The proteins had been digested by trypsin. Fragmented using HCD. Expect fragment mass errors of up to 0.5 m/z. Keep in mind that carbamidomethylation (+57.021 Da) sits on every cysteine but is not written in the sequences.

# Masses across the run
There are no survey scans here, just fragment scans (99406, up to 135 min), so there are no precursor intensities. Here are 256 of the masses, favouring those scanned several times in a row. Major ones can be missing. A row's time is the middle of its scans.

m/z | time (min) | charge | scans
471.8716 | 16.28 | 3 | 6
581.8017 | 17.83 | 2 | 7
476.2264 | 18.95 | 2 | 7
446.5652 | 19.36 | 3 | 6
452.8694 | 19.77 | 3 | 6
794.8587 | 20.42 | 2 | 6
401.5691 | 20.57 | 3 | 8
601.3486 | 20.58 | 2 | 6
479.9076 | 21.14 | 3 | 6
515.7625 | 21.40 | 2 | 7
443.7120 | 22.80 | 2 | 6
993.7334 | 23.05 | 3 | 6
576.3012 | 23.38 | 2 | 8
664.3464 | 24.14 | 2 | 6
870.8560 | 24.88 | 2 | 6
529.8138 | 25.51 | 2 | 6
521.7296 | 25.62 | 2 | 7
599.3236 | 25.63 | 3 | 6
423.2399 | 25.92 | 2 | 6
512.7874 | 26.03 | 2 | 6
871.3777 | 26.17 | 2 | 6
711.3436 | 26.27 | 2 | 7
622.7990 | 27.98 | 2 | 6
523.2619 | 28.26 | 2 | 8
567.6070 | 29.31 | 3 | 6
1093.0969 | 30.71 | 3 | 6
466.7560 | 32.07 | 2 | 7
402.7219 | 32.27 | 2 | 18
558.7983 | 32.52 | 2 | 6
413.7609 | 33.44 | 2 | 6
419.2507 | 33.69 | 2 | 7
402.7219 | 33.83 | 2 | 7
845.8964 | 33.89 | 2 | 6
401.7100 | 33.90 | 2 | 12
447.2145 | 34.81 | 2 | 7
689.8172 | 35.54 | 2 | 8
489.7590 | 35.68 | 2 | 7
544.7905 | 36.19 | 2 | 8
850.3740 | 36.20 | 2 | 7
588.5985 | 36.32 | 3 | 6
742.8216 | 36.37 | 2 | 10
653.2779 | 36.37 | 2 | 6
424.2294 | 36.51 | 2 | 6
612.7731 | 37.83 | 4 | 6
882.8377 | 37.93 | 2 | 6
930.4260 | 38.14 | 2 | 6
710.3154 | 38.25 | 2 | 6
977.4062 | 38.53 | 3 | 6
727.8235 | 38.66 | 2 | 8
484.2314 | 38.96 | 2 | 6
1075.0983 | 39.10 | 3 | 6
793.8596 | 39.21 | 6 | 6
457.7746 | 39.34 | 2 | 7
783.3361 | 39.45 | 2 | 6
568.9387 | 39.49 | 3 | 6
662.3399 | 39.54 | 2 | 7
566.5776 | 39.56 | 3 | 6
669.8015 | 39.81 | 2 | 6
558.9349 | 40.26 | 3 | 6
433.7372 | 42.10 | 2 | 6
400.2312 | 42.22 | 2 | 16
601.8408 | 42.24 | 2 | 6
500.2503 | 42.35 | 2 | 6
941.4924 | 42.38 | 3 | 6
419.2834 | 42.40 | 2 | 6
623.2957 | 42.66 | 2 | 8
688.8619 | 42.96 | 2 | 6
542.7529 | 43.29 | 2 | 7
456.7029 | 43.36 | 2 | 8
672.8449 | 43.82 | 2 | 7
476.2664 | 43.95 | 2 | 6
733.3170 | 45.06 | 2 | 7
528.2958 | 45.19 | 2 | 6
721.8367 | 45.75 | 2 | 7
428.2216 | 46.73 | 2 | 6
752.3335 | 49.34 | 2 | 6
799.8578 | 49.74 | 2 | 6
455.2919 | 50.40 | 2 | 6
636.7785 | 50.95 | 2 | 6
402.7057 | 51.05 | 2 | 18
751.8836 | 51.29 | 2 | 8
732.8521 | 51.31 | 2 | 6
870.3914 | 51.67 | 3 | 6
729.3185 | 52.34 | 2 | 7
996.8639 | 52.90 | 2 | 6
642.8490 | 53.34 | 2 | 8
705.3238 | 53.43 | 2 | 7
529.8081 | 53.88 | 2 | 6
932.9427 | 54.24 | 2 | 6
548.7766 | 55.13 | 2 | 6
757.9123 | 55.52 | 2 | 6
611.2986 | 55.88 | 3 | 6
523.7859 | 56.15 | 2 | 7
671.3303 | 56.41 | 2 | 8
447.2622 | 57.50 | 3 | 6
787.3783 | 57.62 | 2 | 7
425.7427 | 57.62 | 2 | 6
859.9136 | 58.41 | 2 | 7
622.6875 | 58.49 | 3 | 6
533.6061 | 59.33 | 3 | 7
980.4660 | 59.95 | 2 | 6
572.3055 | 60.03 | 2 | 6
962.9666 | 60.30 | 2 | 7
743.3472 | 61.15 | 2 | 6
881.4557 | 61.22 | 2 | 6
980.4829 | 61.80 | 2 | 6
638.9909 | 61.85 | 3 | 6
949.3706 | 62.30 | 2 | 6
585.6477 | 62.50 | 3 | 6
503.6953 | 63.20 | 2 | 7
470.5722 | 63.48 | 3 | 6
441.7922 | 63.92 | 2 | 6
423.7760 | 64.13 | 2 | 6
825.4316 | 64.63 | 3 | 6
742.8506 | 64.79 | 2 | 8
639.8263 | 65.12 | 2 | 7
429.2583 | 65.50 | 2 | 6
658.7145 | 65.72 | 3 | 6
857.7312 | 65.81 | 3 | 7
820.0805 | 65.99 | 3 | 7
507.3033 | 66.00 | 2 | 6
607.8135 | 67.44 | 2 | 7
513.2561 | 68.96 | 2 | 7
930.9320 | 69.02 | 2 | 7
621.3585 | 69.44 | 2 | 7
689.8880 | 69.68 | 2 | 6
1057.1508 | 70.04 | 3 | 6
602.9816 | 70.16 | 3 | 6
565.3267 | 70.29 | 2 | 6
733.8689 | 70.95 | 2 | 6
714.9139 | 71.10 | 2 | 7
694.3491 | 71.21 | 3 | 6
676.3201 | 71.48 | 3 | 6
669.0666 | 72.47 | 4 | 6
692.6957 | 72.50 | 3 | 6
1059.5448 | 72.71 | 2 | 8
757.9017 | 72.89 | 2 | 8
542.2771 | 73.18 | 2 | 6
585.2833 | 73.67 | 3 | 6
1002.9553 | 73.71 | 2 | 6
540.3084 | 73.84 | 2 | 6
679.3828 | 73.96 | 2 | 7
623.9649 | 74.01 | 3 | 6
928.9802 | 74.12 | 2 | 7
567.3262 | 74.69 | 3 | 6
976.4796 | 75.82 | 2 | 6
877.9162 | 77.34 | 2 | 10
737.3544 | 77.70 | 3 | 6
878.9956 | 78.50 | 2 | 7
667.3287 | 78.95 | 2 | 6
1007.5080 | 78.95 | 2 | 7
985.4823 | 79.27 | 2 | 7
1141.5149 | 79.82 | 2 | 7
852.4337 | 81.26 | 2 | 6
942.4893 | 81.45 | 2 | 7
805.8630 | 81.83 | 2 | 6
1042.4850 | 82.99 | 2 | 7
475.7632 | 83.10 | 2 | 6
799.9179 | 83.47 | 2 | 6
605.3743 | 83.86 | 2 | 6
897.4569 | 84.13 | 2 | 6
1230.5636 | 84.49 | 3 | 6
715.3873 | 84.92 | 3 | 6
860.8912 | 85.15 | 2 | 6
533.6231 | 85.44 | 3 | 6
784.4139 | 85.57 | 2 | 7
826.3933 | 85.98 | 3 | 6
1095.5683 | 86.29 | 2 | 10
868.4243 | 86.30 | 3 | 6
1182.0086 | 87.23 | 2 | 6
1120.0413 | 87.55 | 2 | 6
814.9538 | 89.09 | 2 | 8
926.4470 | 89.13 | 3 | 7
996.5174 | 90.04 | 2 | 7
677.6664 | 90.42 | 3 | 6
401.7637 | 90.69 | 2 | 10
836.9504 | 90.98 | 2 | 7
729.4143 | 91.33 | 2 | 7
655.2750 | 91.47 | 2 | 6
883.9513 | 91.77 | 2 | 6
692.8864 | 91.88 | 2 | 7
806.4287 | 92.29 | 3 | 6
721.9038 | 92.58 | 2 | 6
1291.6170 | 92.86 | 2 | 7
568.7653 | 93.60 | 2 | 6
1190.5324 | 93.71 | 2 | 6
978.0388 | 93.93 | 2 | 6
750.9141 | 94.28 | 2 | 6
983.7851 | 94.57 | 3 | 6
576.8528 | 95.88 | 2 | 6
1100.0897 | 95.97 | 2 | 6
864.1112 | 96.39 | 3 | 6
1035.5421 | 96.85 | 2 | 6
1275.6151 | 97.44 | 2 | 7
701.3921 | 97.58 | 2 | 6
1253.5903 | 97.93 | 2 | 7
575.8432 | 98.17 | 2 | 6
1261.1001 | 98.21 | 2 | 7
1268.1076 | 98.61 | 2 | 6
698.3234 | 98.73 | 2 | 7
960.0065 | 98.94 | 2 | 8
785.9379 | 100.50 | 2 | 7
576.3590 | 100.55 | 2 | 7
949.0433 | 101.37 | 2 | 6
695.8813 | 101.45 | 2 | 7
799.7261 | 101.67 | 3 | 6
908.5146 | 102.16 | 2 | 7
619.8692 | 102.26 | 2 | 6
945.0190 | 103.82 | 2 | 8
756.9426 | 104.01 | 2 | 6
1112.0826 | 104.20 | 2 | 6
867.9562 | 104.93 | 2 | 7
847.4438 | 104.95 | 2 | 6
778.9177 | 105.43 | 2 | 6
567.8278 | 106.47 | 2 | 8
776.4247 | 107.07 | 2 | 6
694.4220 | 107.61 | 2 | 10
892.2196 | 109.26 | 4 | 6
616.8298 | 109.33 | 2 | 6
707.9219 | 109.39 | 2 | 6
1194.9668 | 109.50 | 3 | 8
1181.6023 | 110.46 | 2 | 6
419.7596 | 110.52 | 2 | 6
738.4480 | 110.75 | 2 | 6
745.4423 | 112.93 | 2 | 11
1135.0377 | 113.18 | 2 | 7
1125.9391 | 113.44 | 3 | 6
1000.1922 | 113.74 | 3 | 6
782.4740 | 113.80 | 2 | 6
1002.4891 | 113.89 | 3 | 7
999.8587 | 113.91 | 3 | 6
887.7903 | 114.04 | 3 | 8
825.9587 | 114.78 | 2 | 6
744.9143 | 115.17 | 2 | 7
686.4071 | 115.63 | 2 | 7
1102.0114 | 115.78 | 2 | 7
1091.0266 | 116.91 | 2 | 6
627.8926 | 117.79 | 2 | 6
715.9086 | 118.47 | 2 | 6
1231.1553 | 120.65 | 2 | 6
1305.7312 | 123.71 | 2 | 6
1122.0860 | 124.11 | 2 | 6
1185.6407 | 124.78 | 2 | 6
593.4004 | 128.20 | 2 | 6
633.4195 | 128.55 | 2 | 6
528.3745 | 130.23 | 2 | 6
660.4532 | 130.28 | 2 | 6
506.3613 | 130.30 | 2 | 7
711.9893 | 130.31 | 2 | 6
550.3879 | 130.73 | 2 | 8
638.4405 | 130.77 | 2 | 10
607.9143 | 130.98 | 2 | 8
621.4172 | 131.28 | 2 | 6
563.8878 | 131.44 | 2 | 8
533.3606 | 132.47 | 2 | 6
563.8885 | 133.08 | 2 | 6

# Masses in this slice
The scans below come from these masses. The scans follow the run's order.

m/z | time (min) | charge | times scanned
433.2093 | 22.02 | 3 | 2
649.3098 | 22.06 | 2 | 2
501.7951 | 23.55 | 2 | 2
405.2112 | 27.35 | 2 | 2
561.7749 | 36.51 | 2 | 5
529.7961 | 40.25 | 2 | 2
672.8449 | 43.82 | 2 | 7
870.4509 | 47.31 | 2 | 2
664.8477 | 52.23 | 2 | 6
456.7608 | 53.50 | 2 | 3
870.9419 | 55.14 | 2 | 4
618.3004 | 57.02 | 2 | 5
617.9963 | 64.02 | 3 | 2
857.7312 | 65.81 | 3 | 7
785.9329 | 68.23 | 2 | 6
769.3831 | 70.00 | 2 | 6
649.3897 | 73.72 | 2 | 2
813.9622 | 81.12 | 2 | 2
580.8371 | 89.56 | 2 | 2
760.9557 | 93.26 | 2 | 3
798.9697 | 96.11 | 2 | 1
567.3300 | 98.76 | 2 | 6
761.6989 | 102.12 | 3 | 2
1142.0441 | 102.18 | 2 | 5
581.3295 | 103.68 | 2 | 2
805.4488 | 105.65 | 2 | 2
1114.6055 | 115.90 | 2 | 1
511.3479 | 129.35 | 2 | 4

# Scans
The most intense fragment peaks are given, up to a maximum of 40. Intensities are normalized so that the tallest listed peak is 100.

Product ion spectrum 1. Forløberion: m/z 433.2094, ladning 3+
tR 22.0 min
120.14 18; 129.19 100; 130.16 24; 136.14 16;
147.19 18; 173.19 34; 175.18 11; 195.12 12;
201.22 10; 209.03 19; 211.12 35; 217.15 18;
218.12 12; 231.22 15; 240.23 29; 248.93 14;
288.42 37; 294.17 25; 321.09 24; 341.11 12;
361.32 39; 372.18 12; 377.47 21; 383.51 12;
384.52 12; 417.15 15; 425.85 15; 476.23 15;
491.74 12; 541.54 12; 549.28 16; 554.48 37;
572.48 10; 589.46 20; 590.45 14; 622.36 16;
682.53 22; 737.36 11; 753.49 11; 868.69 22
What each peak is:
175.18 → y1
240.23 → b2-H2O
288.42 → y2
377.47 → y6++
417.15 → y3
554.48 → y4
682.53 → y5
753.49 → y6
868.69 → y7
Suggested sequence: EQATDAQHELR, very strong, 99%

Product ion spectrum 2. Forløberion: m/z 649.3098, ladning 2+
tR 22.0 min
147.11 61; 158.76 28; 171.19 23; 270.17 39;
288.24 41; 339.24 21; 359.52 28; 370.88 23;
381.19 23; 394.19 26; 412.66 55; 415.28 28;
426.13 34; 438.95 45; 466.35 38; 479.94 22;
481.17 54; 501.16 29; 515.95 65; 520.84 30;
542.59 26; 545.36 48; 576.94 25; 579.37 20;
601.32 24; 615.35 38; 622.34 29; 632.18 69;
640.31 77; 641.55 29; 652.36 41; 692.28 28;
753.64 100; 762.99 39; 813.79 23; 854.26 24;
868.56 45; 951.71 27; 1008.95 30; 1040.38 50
The same neutral mass as scan 1, at another charge and at about the same time. Shared peaks include that scan's y2, y6 and y7.
What each peak is:
270.17 → y2-H2O
288.24 → y2
520.84 → y9++
545.36 → b5
640.31 → precursor-H2O++
753.64 → y6
868.56 → y7
951.71 → y8-H2O
1040.38 → y9
Suggested sequence: EQATDAQHELR, strong, 85%; else something else, very weak, 15%

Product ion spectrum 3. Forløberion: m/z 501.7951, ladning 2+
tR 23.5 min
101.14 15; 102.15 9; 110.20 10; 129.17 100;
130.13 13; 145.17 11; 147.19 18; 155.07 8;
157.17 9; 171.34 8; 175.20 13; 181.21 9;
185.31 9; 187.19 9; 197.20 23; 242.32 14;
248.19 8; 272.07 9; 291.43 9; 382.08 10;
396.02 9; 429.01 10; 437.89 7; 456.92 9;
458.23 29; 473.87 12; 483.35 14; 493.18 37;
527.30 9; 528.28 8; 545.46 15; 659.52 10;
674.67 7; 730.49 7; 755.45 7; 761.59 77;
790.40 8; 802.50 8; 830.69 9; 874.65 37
What each peak is:
101.14 → a1
129.17 → y1-H2O
147.19 → y1
242.32 → b2
248.19 → y2
429.01 → b8++ or y8-H2O++
437.89 → y8++
458.23 → b4 or y4
493.18 → precursor-H2O++
527.30 → b5-H2O
545.46 → y5
674.67 → y6
755.45 → b7
761.59 → y7
874.65 → y8
Suggested sequence: KISESPLTK, very strong, 99%

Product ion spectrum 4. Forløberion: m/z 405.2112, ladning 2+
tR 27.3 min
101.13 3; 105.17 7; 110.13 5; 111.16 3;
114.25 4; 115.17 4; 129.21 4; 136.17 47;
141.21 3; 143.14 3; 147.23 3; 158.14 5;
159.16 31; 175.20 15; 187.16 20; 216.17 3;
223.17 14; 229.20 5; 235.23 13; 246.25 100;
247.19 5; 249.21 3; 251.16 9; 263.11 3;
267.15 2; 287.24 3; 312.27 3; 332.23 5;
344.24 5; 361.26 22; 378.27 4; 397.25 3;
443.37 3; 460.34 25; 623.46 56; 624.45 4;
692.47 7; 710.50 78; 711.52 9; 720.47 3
What each peak is:
136.17 → Imm-Y
158.14 → y1-NH3
159.16 → a2
175.20 → y1
187.16 → b2
229.20 → y2-NH3
246.25 → y2
312.27 → y5++
332.23 → b3-H2O
344.24 → y3-NH3
361.26 → y3
443.37 → y4-NH3
460.34 → y4
623.46 → y5
624.45 → y5 isotope
692.47 → y6-H2O
710.50 → y6
711.52 → y6 isotope
Suggested sequence: VSYVDAR, very strong, 99%

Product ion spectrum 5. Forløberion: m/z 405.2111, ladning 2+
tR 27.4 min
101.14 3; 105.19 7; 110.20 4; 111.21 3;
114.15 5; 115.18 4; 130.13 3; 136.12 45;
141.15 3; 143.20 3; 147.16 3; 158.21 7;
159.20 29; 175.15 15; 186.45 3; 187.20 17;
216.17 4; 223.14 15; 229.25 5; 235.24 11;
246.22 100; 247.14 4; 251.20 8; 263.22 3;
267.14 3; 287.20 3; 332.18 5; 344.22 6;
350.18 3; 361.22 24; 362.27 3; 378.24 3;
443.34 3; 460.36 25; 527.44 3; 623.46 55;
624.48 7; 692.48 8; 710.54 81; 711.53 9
The same precursor as scan 4 and at about the same time. The peaks in common include scan 4's b2, y1, y2, y3, y4, y5 and y6.
What each peak is:
136.12 → Imm-Y
158.21 → y1-NH3
159.20 → a2
175.15 → y1
187.20 → b2
229.25 → y2-NH3
246.22 → y2
332.18 → b3-H2O
344.22 → y3-NH3
350.18 → b3
361.22 → y3
362.27 → y3 isotope
443.34 → y4-NH3
460.36 → y4
623.46 → y5
624.48 → y5 isotope
692.48 → y6-H2O
710.54 → y6
711.53 → y6 isotope
Suggested sequence: VSYVDAR, very strong, 99%

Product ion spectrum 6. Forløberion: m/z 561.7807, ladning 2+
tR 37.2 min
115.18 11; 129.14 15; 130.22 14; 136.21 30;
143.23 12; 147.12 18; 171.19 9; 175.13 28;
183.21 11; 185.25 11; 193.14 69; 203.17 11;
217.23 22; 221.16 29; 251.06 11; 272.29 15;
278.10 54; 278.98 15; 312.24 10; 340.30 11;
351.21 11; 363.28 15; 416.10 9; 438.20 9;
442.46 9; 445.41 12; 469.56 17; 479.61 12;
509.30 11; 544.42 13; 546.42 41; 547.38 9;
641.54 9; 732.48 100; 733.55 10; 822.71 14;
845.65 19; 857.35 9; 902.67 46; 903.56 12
What each peak is:
136.21 → Imm-Y
175.13 → y1
193.14 → a2
203.17 → b2-H2O
221.16 → b2
278.10 → b3
363.28 → a4
445.41 → y4
546.42 → y5
547.38 → y5 isotope
732.48 → y7
733.55 → y7 isotope
845.65 → y8
902.67 → y9
903.56 → y9 isotope
Suggested sequence: GYGLGETAQAR, very strong, 99%

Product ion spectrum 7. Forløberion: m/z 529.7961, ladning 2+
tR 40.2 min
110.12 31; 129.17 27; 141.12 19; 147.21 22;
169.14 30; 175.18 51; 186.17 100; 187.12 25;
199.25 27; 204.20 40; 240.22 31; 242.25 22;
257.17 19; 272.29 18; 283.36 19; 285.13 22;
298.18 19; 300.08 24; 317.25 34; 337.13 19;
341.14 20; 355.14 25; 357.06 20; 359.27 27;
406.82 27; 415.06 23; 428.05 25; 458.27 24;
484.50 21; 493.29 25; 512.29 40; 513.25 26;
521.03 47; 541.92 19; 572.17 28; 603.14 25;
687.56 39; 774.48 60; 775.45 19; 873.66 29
What each peak is:
129.17 → y1-H2O
147.21 → y1
169.14 → b2-NH3
186.17 → b2
204.20 → y2
257.17 → a3
285.13 → b3
317.25 → y3
355.14 → b4-NH3
521.03 → precursor-H2O++
687.56 → y7
774.48 → y8
775.45 → y8 isotope
873.66 → y9
Suggested sequence: ANVSDGVVIGK, very strong, 99%

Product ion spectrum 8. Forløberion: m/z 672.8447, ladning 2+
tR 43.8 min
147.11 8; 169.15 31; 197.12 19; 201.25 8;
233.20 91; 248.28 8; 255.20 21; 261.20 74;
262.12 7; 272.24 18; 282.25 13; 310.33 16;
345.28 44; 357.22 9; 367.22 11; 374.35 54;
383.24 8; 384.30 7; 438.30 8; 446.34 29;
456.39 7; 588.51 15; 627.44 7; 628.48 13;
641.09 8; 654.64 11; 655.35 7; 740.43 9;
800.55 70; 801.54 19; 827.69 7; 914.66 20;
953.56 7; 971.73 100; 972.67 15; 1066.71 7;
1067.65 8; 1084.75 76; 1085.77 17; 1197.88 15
What each peak is:
147.11 → y1
233.20 → a2
248.28 → y2
261.20 → b2
345.28 → y3
374.35 → b3
446.34 → y4
588.51 → y6
740.43 → b7-NH3
800.55 → y8
801.54 → y8 isotope
914.66 → y9
953.56 → y10-H2O
971.73 → y10
972.67 → y10 isotope
1066.71 → y11-H2O
1067.65 → y11-NH3
1084.75 → y11
1085.77 → y11 isotope
1197.88 → y12
Suggested sequence: M(ox)LLGNPDAATPTK, very strong, 99%

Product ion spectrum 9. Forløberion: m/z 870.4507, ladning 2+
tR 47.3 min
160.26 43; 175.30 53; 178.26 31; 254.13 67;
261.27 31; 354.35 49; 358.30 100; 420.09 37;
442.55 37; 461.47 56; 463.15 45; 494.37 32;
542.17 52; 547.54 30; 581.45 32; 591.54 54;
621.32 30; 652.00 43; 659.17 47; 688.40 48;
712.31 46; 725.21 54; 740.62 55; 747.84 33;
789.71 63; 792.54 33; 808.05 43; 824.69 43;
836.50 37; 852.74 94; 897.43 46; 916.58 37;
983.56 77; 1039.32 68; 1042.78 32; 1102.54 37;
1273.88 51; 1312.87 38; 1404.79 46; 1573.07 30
What each peak is:
254.13 → a3
261.27 → y2
358.30 → y3
581.45 → b6
824.69 → b9
916.58 → y8
1102.54 → y10
1273.88 → y12
Suggested sequence: APLANNGSVLEQSTPNK, strong, 90%

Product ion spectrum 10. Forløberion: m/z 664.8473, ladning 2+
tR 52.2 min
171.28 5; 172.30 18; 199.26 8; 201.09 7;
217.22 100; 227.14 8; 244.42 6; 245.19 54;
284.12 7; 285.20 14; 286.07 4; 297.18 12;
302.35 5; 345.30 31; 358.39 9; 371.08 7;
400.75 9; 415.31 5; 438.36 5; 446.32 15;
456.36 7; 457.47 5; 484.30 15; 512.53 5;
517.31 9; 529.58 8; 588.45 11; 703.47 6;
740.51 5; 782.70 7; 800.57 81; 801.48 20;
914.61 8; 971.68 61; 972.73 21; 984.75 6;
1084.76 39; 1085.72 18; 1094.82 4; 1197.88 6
Relative to scan 8, the neutral mass is about 15.99 Da lighter. Shared peaks include scan 8's y3, y4, y6, y8, y9, y10, y11 and y12. Moved by the same mass: scan 8's b2 to 245.19, b3 to 358.39.
What each peak is:
217.22 → a2
227.14 → b2-H2O
245.19 → b2
345.30 → y3
358.39 → b3
400.75 → y8++
415.31 → b4
446.32 → y4
512.53 → b5-NH3
517.31 → y5
529.58 → b5
588.45 → y6
703.47 → y7
782.70 → y8-H2O
800.57 → y8
801.48 → y8 isotope
914.61 → y9
971.68 → y10
972.73 → y10 isotope
984.75 → b10
1084.76 → y11
1085.72 → y11 isotope
1197.88 → y12
Suggested sequence: MLLGNPDAATPTK, very strong, 99%

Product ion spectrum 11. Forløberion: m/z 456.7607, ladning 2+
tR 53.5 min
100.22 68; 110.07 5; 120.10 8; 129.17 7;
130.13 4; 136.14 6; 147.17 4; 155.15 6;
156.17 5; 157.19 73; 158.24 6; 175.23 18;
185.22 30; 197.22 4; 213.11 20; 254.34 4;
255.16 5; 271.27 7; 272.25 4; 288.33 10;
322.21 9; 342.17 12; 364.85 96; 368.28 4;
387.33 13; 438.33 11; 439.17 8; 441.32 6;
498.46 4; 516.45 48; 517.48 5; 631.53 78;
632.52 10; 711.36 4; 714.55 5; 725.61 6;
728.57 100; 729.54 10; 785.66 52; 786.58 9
What each peak is:
157.19 → a2 or y1-H2O
175.23 → y1
185.22 → b2
254.34 → a3
271.27 → y2-NH3
288.33 → y2
364.85 → y6++
387.33 → y3
516.45 → y4
517.48 → y4 isotope
631.53 → y5
632.52 → y5 isotope
728.57 → y6
729.54 → y6 isotope
Suggested sequence: ALPDEVLR, very strong, 99%

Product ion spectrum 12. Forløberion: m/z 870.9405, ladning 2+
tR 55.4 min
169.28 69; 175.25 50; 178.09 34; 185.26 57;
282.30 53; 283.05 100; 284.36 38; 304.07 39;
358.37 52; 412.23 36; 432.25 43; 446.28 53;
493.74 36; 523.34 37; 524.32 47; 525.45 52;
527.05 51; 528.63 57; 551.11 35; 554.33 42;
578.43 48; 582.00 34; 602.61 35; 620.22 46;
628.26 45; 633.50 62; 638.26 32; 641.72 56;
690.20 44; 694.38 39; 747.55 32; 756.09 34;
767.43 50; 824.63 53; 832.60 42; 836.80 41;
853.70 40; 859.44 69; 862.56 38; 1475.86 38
What each peak is:
169.28 → b2
282.30 → b3
358.37 → y3
638.26 → y12++
Suggested sequence: APLANN(deam)GSVLEQSTPNK, very weak, 25%; else APLANNGSVLEQ(deam)STPNK, very weak, 5%; else something else, moderate, 70%

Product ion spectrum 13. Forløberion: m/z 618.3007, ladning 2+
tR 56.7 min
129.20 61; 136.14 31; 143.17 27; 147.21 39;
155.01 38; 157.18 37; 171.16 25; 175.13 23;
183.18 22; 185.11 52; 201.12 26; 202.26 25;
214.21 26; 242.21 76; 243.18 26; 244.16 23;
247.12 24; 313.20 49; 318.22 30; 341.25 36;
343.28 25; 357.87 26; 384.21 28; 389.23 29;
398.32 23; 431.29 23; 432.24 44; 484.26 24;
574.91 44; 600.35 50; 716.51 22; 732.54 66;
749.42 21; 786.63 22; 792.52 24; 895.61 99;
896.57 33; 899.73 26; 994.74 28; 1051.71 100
What each peak is:
129.20 → y1-H2O
136.14 → Imm-Y
147.21 → y1
157.18 → a2
185.11 → b2
214.21 → a3
242.21 → b3
341.25 → b4
357.87 → y6-H2O++
484.26 → y4
574.91 → y10++
732.54 → y6
895.61 → y7
896.57 → y7 isotope
994.74 → y8
1051.71 → y9
Suggested sequence: SPGVYFTSSYK, very strong, 99%

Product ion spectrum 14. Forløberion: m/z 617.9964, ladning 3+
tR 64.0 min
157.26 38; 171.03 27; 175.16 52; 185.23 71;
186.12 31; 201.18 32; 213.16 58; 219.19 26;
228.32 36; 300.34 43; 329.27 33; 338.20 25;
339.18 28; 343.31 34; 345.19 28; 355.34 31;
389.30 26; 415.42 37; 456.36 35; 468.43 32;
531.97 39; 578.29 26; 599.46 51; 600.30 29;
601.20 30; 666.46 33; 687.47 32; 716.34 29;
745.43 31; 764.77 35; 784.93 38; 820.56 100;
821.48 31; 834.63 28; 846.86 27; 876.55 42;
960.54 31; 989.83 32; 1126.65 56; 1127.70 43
What each peak is:
157.26 → y1-H2O
175.16 → y1
185.23 → a2
213.16 → b2
345.19 → y3
745.43 → y7
784.93 → y15++
820.56 → y16++
876.55 → y8
1126.65 → y10
1127.70 → y10 isotope
Suggested sequence: IVAGQGTVHLMGEDVAVR, strong, 90%

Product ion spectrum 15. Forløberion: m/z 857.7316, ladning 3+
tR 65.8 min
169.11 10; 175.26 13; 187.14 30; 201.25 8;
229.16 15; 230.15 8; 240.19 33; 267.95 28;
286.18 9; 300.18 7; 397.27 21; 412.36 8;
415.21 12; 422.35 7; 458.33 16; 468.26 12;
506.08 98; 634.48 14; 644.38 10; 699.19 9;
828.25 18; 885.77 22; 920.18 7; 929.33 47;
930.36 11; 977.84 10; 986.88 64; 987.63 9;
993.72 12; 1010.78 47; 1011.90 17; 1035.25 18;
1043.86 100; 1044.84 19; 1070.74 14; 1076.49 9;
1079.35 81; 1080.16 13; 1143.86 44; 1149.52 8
What each peak is:
169.11 → b2-H2O
175.26 → y1
187.14 → b2
229.16 → y2-NH3
286.18 → b3
397.27 → b4-H2O
415.21 → b4
458.33 → y4
468.26 → b5-H2O
506.08 → y9++
634.48 → y12++
644.38 → y6
699.19 → y13++
828.25 → y15++
885.77 → y16++
920.18 → y17-H2O++
929.33 → y17++
986.88 → y18++
1010.78 → y9
1011.90 → y9 isotope
1043.86 → y19++
1079.35 → y20++
1143.86 → y21++
Suggested sequence: EGVEANDSDEEEAADPIRGEVLAR, very strong, 99%

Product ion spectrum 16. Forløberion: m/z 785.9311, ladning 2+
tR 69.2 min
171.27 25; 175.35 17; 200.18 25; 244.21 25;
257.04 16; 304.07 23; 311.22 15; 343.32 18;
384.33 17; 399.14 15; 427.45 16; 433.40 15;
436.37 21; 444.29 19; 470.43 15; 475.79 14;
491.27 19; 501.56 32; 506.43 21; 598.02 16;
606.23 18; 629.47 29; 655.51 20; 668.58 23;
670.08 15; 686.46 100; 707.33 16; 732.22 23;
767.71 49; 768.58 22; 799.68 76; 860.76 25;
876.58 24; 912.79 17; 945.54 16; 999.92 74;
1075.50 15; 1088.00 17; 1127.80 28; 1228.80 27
What each peak is:
175.35 → y1
343.32 → b3
384.33 → y3-H2O
427.45 → b4-NH3
444.29 → b4
501.56 → y4
629.47 → y6
686.46 → y7
799.68 → y8
912.79 → y9
999.92 → y10
1127.80 → y11
1228.80 → y12
Suggested sequence: VDQTQSLLGGAVQVR, very strong, 99%

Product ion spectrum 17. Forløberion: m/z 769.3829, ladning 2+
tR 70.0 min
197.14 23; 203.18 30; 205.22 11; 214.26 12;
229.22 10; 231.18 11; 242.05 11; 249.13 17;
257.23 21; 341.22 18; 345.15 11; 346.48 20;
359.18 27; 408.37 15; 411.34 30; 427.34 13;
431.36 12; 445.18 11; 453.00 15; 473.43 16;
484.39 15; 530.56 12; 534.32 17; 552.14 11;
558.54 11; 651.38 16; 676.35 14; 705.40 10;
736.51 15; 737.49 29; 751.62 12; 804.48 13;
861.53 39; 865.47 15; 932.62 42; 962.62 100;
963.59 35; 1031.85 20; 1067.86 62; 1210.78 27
What each peak is:
203.18 → a2
231.18 → b2
346.48 → y3
431.36 → y8++
705.40 → y6
804.48 → y7
861.53 → y8
932.62 → y9
1031.85 → y10
Suggested sequence: VMFEVAGVTEEQAK, very strong, 99%

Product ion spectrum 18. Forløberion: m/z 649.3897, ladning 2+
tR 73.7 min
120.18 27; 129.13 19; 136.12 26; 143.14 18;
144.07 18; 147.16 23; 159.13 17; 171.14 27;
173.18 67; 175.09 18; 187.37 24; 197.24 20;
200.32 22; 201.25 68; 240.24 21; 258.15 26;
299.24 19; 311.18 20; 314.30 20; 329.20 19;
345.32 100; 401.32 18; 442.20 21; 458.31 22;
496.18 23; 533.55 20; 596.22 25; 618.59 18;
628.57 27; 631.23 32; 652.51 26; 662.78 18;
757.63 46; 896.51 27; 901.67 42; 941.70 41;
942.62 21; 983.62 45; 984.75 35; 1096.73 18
What each peak is:
129.13 → y1-H2O
143.14 → a2
147.16 → y1
171.14 → b2
240.24 → b3-H2O
258.15 → b3
329.20 → a4
345.32 → y3
458.31 → y4
628.57 → y6
652.51 → b7-H2O
757.63 → y7
941.70 → y9
942.62 → y9 isotope
Suggested sequence: VASVALEAVIPTK, very strong, 99%

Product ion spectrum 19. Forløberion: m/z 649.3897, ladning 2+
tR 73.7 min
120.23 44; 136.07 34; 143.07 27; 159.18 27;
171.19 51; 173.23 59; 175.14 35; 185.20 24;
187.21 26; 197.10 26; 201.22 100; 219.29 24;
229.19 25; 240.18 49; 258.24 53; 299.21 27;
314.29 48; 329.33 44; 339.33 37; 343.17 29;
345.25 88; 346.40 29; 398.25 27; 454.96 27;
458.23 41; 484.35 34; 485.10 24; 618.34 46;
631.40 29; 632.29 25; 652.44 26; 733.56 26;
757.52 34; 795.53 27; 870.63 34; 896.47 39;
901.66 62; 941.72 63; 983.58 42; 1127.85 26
Same precursor as scan 18 and at about the same time. The peaks in common include scan 18's b2, b3, y3, y4, y7 and y9.
What each peak is:
143.07 → a2
171.19 → b2
240.18 → b3-H2O
258.24 → b3
329.33 → a4
339.33 → b4-H2O
345.25 → y3
458.23 → y4
652.44 → b7-H2O
757.52 → y7
870.63 → y8
941.72 → y9
1127.85 → y11
Suggested sequence: VASVALEAVIPTK, very strong, 99%

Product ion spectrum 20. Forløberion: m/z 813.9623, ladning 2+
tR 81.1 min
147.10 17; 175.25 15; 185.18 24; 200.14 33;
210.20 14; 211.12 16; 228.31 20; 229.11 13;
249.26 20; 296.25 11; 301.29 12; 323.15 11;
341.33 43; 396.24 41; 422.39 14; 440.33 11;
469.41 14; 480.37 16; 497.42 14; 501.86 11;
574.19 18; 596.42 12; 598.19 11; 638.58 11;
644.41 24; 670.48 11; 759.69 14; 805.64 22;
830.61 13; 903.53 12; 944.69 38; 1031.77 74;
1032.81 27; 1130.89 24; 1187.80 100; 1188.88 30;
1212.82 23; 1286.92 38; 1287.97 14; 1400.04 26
What each peak is:
175.25 → y1
200.14 → a2
210.20 → b2-H2O
211.12 → b2-NH3
228.31 → b2
341.33 → b3
422.39 → b4-H2O
440.33 → b4
469.41 → a5
480.37 → b5-NH3
497.42 → b5
596.42 → b6
759.69 → y7
830.61 → y8
944.69 → y10
1031.77 → y11
1032.81 → y11 isotope
1130.89 → y12
1187.80 → y13
1188.88 → y13 isotope
1286.92 → y14
1287.97 → y14 isotope
1400.04 → y15
Suggested sequence: QVLVGVSGGADSVGLLR, very strong, 99%

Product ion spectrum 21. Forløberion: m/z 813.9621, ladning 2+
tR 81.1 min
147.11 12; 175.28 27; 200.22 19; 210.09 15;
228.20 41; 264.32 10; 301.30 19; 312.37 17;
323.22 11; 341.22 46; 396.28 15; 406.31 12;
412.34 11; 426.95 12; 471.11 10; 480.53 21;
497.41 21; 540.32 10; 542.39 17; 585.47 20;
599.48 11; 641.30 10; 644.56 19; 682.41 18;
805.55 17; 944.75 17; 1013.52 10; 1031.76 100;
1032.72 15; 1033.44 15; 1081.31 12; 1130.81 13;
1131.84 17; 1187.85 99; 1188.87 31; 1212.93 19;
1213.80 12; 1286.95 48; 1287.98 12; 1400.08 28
The same precursor as scan 20 and at about the same time. Shared peaks include scan 20's b5, y1, y10, y11, y12, y13, y14 and y15.
What each peak is:
175.28 → y1
200.22 → a2
228.20 → b2
323.22 → b3-H2O
341.22 → b3
412.34 → a4
480.53 → b5-NH3
497.41 → b5
644.56 → y6
944.75 → y10
1031.76 → y11
1032.72 → y11 isotope
1130.81 → y12
1187.85 → y13
1188.87 → y13 isotope
1286.95 → y14
1287.98 → y14 isotope
1400.08 → y15
Suggested sequence: QVLVGVSGGADSVGLLR, very strong, 99%

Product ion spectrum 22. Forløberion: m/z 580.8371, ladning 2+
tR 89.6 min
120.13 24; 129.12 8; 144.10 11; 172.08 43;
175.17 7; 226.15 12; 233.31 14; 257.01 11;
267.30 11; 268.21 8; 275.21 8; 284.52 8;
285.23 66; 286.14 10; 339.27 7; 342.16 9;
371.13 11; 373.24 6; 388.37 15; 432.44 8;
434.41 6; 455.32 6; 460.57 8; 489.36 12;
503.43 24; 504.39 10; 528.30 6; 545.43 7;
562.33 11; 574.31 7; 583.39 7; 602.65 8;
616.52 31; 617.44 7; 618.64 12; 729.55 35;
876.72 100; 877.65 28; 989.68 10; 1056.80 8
What each peak is:
120.13 → Imm-F
129.12 → y1-H2O
144.10 → a2
172.08 → b2
267.30 → b3-H2O
275.21 → y2
285.23 → b3
388.37 → y3
432.44 → b4
503.43 → y4
504.39 → y4 isotope
528.30 → b5-NH3
545.43 → b5
616.52 → y5
617.44 → y5 isotope
729.55 → y6
876.72 → y7
877.65 → y7 isotope
989.68 → y8
Suggested sequence: NGIFIIDLQK, very strong, 99%

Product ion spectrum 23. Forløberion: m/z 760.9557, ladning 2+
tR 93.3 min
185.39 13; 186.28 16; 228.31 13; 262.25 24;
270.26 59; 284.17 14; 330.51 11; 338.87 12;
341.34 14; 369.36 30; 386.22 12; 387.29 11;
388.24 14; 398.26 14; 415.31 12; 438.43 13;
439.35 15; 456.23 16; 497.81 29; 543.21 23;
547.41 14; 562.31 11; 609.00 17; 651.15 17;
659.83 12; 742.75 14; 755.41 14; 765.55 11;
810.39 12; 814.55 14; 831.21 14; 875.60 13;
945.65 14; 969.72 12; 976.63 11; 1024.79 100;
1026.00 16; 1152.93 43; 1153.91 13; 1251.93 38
What each peak is:
270.26 → b3
341.34 → a4
369.36 → b4
814.55 → y8
1024.79 → y10
1152.93 → y11
1153.91 → y11 isotope
1251.93 → y12
Suggested sequence: GVLVQPLEVLGATPK, strong, 90%

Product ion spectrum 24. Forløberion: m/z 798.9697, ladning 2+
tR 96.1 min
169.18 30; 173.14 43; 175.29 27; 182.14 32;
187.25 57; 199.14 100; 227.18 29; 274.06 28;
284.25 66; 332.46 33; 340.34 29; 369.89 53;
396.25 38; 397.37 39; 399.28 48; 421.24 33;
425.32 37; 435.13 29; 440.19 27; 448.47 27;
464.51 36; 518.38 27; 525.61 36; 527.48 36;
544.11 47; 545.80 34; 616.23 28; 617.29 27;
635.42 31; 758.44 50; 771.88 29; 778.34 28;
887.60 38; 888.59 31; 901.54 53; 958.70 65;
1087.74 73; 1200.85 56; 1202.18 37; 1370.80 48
What each peak is:
175.29 → y1
199.14 → a2
227.18 → b2
284.25 → b3
397.37 → b4
518.38 → y4
887.60 → y7
958.70 → y8
1087.74 → y9
1200.85 → y10
1370.80 → y12
Suggested sequence: IIGLLEAQQITEIR, very strong, 99%

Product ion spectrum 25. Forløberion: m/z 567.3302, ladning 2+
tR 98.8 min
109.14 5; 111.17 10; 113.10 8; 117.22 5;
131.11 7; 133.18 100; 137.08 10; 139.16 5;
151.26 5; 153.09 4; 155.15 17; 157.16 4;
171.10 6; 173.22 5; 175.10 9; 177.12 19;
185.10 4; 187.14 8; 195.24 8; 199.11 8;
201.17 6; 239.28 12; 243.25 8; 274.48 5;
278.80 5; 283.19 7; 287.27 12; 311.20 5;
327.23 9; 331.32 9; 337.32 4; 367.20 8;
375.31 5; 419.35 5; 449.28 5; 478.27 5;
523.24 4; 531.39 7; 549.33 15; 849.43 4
What each peak is: none
Suggested sequence: unidentified

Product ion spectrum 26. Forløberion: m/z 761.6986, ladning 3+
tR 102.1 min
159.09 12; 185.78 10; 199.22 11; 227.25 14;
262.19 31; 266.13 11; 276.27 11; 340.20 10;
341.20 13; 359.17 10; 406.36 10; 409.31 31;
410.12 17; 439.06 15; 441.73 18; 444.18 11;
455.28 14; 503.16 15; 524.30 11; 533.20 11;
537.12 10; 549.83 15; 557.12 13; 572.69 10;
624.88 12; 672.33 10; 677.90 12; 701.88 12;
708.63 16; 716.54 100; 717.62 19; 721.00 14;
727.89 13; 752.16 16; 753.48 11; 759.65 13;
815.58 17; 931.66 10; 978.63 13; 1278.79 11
What each peak is:
262.19 → b2
276.27 → y2
409.31 → b3
716.54 → y6
717.62 → y6 isotope
815.58 → y7
978.63 → y8
1278.79 → y11
Suggested sequence: FNFLAEEGPANDYVPELTEK, strong, 90%

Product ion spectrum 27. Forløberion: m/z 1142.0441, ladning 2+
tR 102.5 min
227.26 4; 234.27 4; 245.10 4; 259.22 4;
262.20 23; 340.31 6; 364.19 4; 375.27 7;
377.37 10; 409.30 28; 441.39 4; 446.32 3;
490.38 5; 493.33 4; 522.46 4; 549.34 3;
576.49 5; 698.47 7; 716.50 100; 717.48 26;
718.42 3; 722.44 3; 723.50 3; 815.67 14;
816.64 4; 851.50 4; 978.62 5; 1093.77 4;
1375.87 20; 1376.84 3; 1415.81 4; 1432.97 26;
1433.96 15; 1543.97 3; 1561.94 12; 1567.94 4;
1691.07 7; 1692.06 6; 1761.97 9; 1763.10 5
Same neutral mass as scan 26, at another charge and at about the same time. Recurring here: that scan's b2, b3, y6, y7 and y8.
What each peak is:
234.27 → a2
245.10 → b2-NH3
259.22 → y2-NH3
262.20 → b2
377.37 → y3
409.30 → b3
490.38 → y4
522.46 → b4
576.49 → b5-NH3
698.47 → y6-H2O
716.50 → y6
717.48 → y6 isotope
722.44 → b6
815.67 → y7
816.64 → y7 isotope
851.50 → b7
978.62 → y8
1093.77 → y9
1375.87 → y12
1376.84 → y12 isotope
1415.81 → y13-NH3
1432.97 → y13
1433.96 → y13 isotope
1543.97 → y14-H2O
1561.94 → y14
1567.94 → b14
1691.07 → y15
1692.06 → y15 isotope
1761.97 → y16
1763.10 → y16 isotope
Suggested sequence: FNFLAEEGPANDYVPELTEK, very strong, 99%

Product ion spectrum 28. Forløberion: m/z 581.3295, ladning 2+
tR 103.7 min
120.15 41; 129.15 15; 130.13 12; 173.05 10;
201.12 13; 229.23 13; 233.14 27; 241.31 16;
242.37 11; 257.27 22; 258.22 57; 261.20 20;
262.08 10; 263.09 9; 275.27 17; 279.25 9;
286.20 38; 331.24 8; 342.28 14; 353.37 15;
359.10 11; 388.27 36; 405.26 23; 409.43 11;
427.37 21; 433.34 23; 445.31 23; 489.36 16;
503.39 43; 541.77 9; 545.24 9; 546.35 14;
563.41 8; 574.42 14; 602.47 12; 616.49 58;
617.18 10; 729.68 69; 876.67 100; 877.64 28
Relative to scan 22, this peptide measures about 0.98 Da heavier. Shared peaks include scan 22's y2, y3, y4, y5, y6 and y7.
What each peak is:
120.15 → Imm-F
173.05 → b2
257.27 → y2-H2O
258.22 → a3
275.27 → y2
286.20 → b3
388.27 → y3
405.26 → a4
433.34 → b4
503.39 → y4
546.35 → b5
616.49 → y5
729.68 → y6
876.67 → y7
877.64 → y7 isotope
Suggested sequence: N(deam)GIFIIDLQK, very strong, 98%

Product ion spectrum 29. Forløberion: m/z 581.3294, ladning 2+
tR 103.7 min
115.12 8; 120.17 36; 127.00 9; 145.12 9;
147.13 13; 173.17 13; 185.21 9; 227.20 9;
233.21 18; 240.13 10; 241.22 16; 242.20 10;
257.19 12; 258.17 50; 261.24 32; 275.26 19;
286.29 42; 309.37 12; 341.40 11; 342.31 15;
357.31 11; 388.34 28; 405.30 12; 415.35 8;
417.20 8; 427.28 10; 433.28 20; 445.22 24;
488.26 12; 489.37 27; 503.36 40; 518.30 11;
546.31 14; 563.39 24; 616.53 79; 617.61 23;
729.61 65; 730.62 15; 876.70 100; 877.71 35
Same precursor as scan 28 and at about the same time. Shared peaks include that scan's b4, b5, y2, y3, y4, y5, y6 and y7.
What each peak is:
120.17 → Imm-F
145.12 → a2
147.13 → y1
173.17 → b2
257.19 → y2-H2O
258.17 → a3
275.26 → y2
286.29 → b3
388.34 → y3
405.30 → a4
415.35 → b4-H2O
433.28 → b4
503.36 → y4
546.31 → b5
616.53 → y5
617.61 → y5 isotope
729.61 → y6
730.62 → y6 isotope
876.70 → y7
877.71 → y7 isotope
Suggested sequence: N(deam)GIFIIDLQK, very strong, 98%

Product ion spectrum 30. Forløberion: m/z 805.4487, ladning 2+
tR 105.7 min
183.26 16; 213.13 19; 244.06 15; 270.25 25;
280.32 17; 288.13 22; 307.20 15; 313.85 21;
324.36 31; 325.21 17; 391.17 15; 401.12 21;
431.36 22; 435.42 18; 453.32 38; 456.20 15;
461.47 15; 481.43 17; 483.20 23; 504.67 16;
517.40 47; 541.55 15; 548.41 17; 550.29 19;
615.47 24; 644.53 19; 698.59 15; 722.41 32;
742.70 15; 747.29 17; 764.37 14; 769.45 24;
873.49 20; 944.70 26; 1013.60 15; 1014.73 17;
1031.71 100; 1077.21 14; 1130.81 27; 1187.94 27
Against scan 21, this peptide measures about 17.03 Da lighter. Recurring here: that scan's y6, y10, y11 and y12. Shifted by that mass: scan 21's b3 to 324.36.
What each peak is:
183.26 → a2
270.25 → y2-H2O
324.36 → b3
435.42 → y9-H2O++
644.53 → y6
944.70 → y10
1014.73 → y11-NH3
1031.71 → y11
1130.81 → y12
Suggested sequence: (pyro)-QVLVGVSGGADSVGLLR, very strong, 99%

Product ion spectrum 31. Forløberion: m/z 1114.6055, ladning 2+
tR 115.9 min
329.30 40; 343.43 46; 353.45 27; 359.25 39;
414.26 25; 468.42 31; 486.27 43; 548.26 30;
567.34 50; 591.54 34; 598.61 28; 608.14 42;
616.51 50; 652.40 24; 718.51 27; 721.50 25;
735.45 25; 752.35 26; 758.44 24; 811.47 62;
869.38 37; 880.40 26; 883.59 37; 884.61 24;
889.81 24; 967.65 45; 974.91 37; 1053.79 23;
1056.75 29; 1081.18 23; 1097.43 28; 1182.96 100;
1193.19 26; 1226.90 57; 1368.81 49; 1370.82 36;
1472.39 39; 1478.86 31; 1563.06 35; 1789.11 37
What each peak is:
329.30 → b4
414.26 → a5
652.40 → y7-H2O
735.45 → y15++
1182.96 → y12
1368.81 → y14
Suggested sequence: AVASLFGLTGELNTALNAGPVGR, weak, 60%; else something else, weak, 40%

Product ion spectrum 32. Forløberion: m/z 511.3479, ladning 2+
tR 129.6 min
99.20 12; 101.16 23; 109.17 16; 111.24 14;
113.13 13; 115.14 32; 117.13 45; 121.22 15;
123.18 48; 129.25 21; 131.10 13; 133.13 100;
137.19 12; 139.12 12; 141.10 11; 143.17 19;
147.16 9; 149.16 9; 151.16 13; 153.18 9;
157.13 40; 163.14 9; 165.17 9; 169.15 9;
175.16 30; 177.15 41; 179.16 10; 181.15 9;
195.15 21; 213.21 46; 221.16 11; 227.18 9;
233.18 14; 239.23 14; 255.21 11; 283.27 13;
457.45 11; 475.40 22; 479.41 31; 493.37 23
What each peak is: none
Suggested sequence: no peptide assigned

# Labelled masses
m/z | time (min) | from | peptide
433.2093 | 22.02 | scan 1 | EQATDAQHELR
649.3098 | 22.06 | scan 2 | EQATDAQHELR
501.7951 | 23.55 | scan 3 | KISESPLTK
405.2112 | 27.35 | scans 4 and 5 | VSYVDAR
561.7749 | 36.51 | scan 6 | GYGLGETAQAR
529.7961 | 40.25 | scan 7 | ANVSDGVVIGK
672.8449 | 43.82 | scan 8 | M(ox)LLGNPDAATPTK
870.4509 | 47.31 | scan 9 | APLANNGSVLEQSTPNK
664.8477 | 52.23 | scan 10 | MLLGNPDAATPTK
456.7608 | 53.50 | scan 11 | ALPDEVLR
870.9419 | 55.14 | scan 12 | APLANN(deam)GSVLEQSTPNK (only a guess)
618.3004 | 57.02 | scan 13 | SPGVYFTSSYK
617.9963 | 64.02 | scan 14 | IVAGQGTVHLMGEDVAVR
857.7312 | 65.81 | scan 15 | EGVEANDSDEEEAADPIRGEVLAR
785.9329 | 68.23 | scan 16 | VDQTQSLLGGAVQVR
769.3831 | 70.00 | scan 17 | VMFEVAGVTEEQAK
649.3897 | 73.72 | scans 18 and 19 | VASVALEAVIPTK
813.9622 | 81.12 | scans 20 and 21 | QVLVGVSGGADSVGLLR
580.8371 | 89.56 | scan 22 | NGIFIIDLQK
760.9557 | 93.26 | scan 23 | GVLVQPLEVLGATPK
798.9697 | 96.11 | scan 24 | IIGLLEAQQITEIR
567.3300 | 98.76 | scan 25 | unlabelled
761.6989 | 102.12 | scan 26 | FNFLAEEGPANDYVPELTEK
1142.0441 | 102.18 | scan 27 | FNFLAEEGPANDYVPELTEK
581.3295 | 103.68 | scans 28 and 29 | N(deam)GIFIIDLQK
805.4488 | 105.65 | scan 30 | (pyro)-QVLVGVSGGADSVGLLR
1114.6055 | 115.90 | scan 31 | AVASLFGLTGELNTALNAGPVGR (uncertain)
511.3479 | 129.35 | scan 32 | unlabelled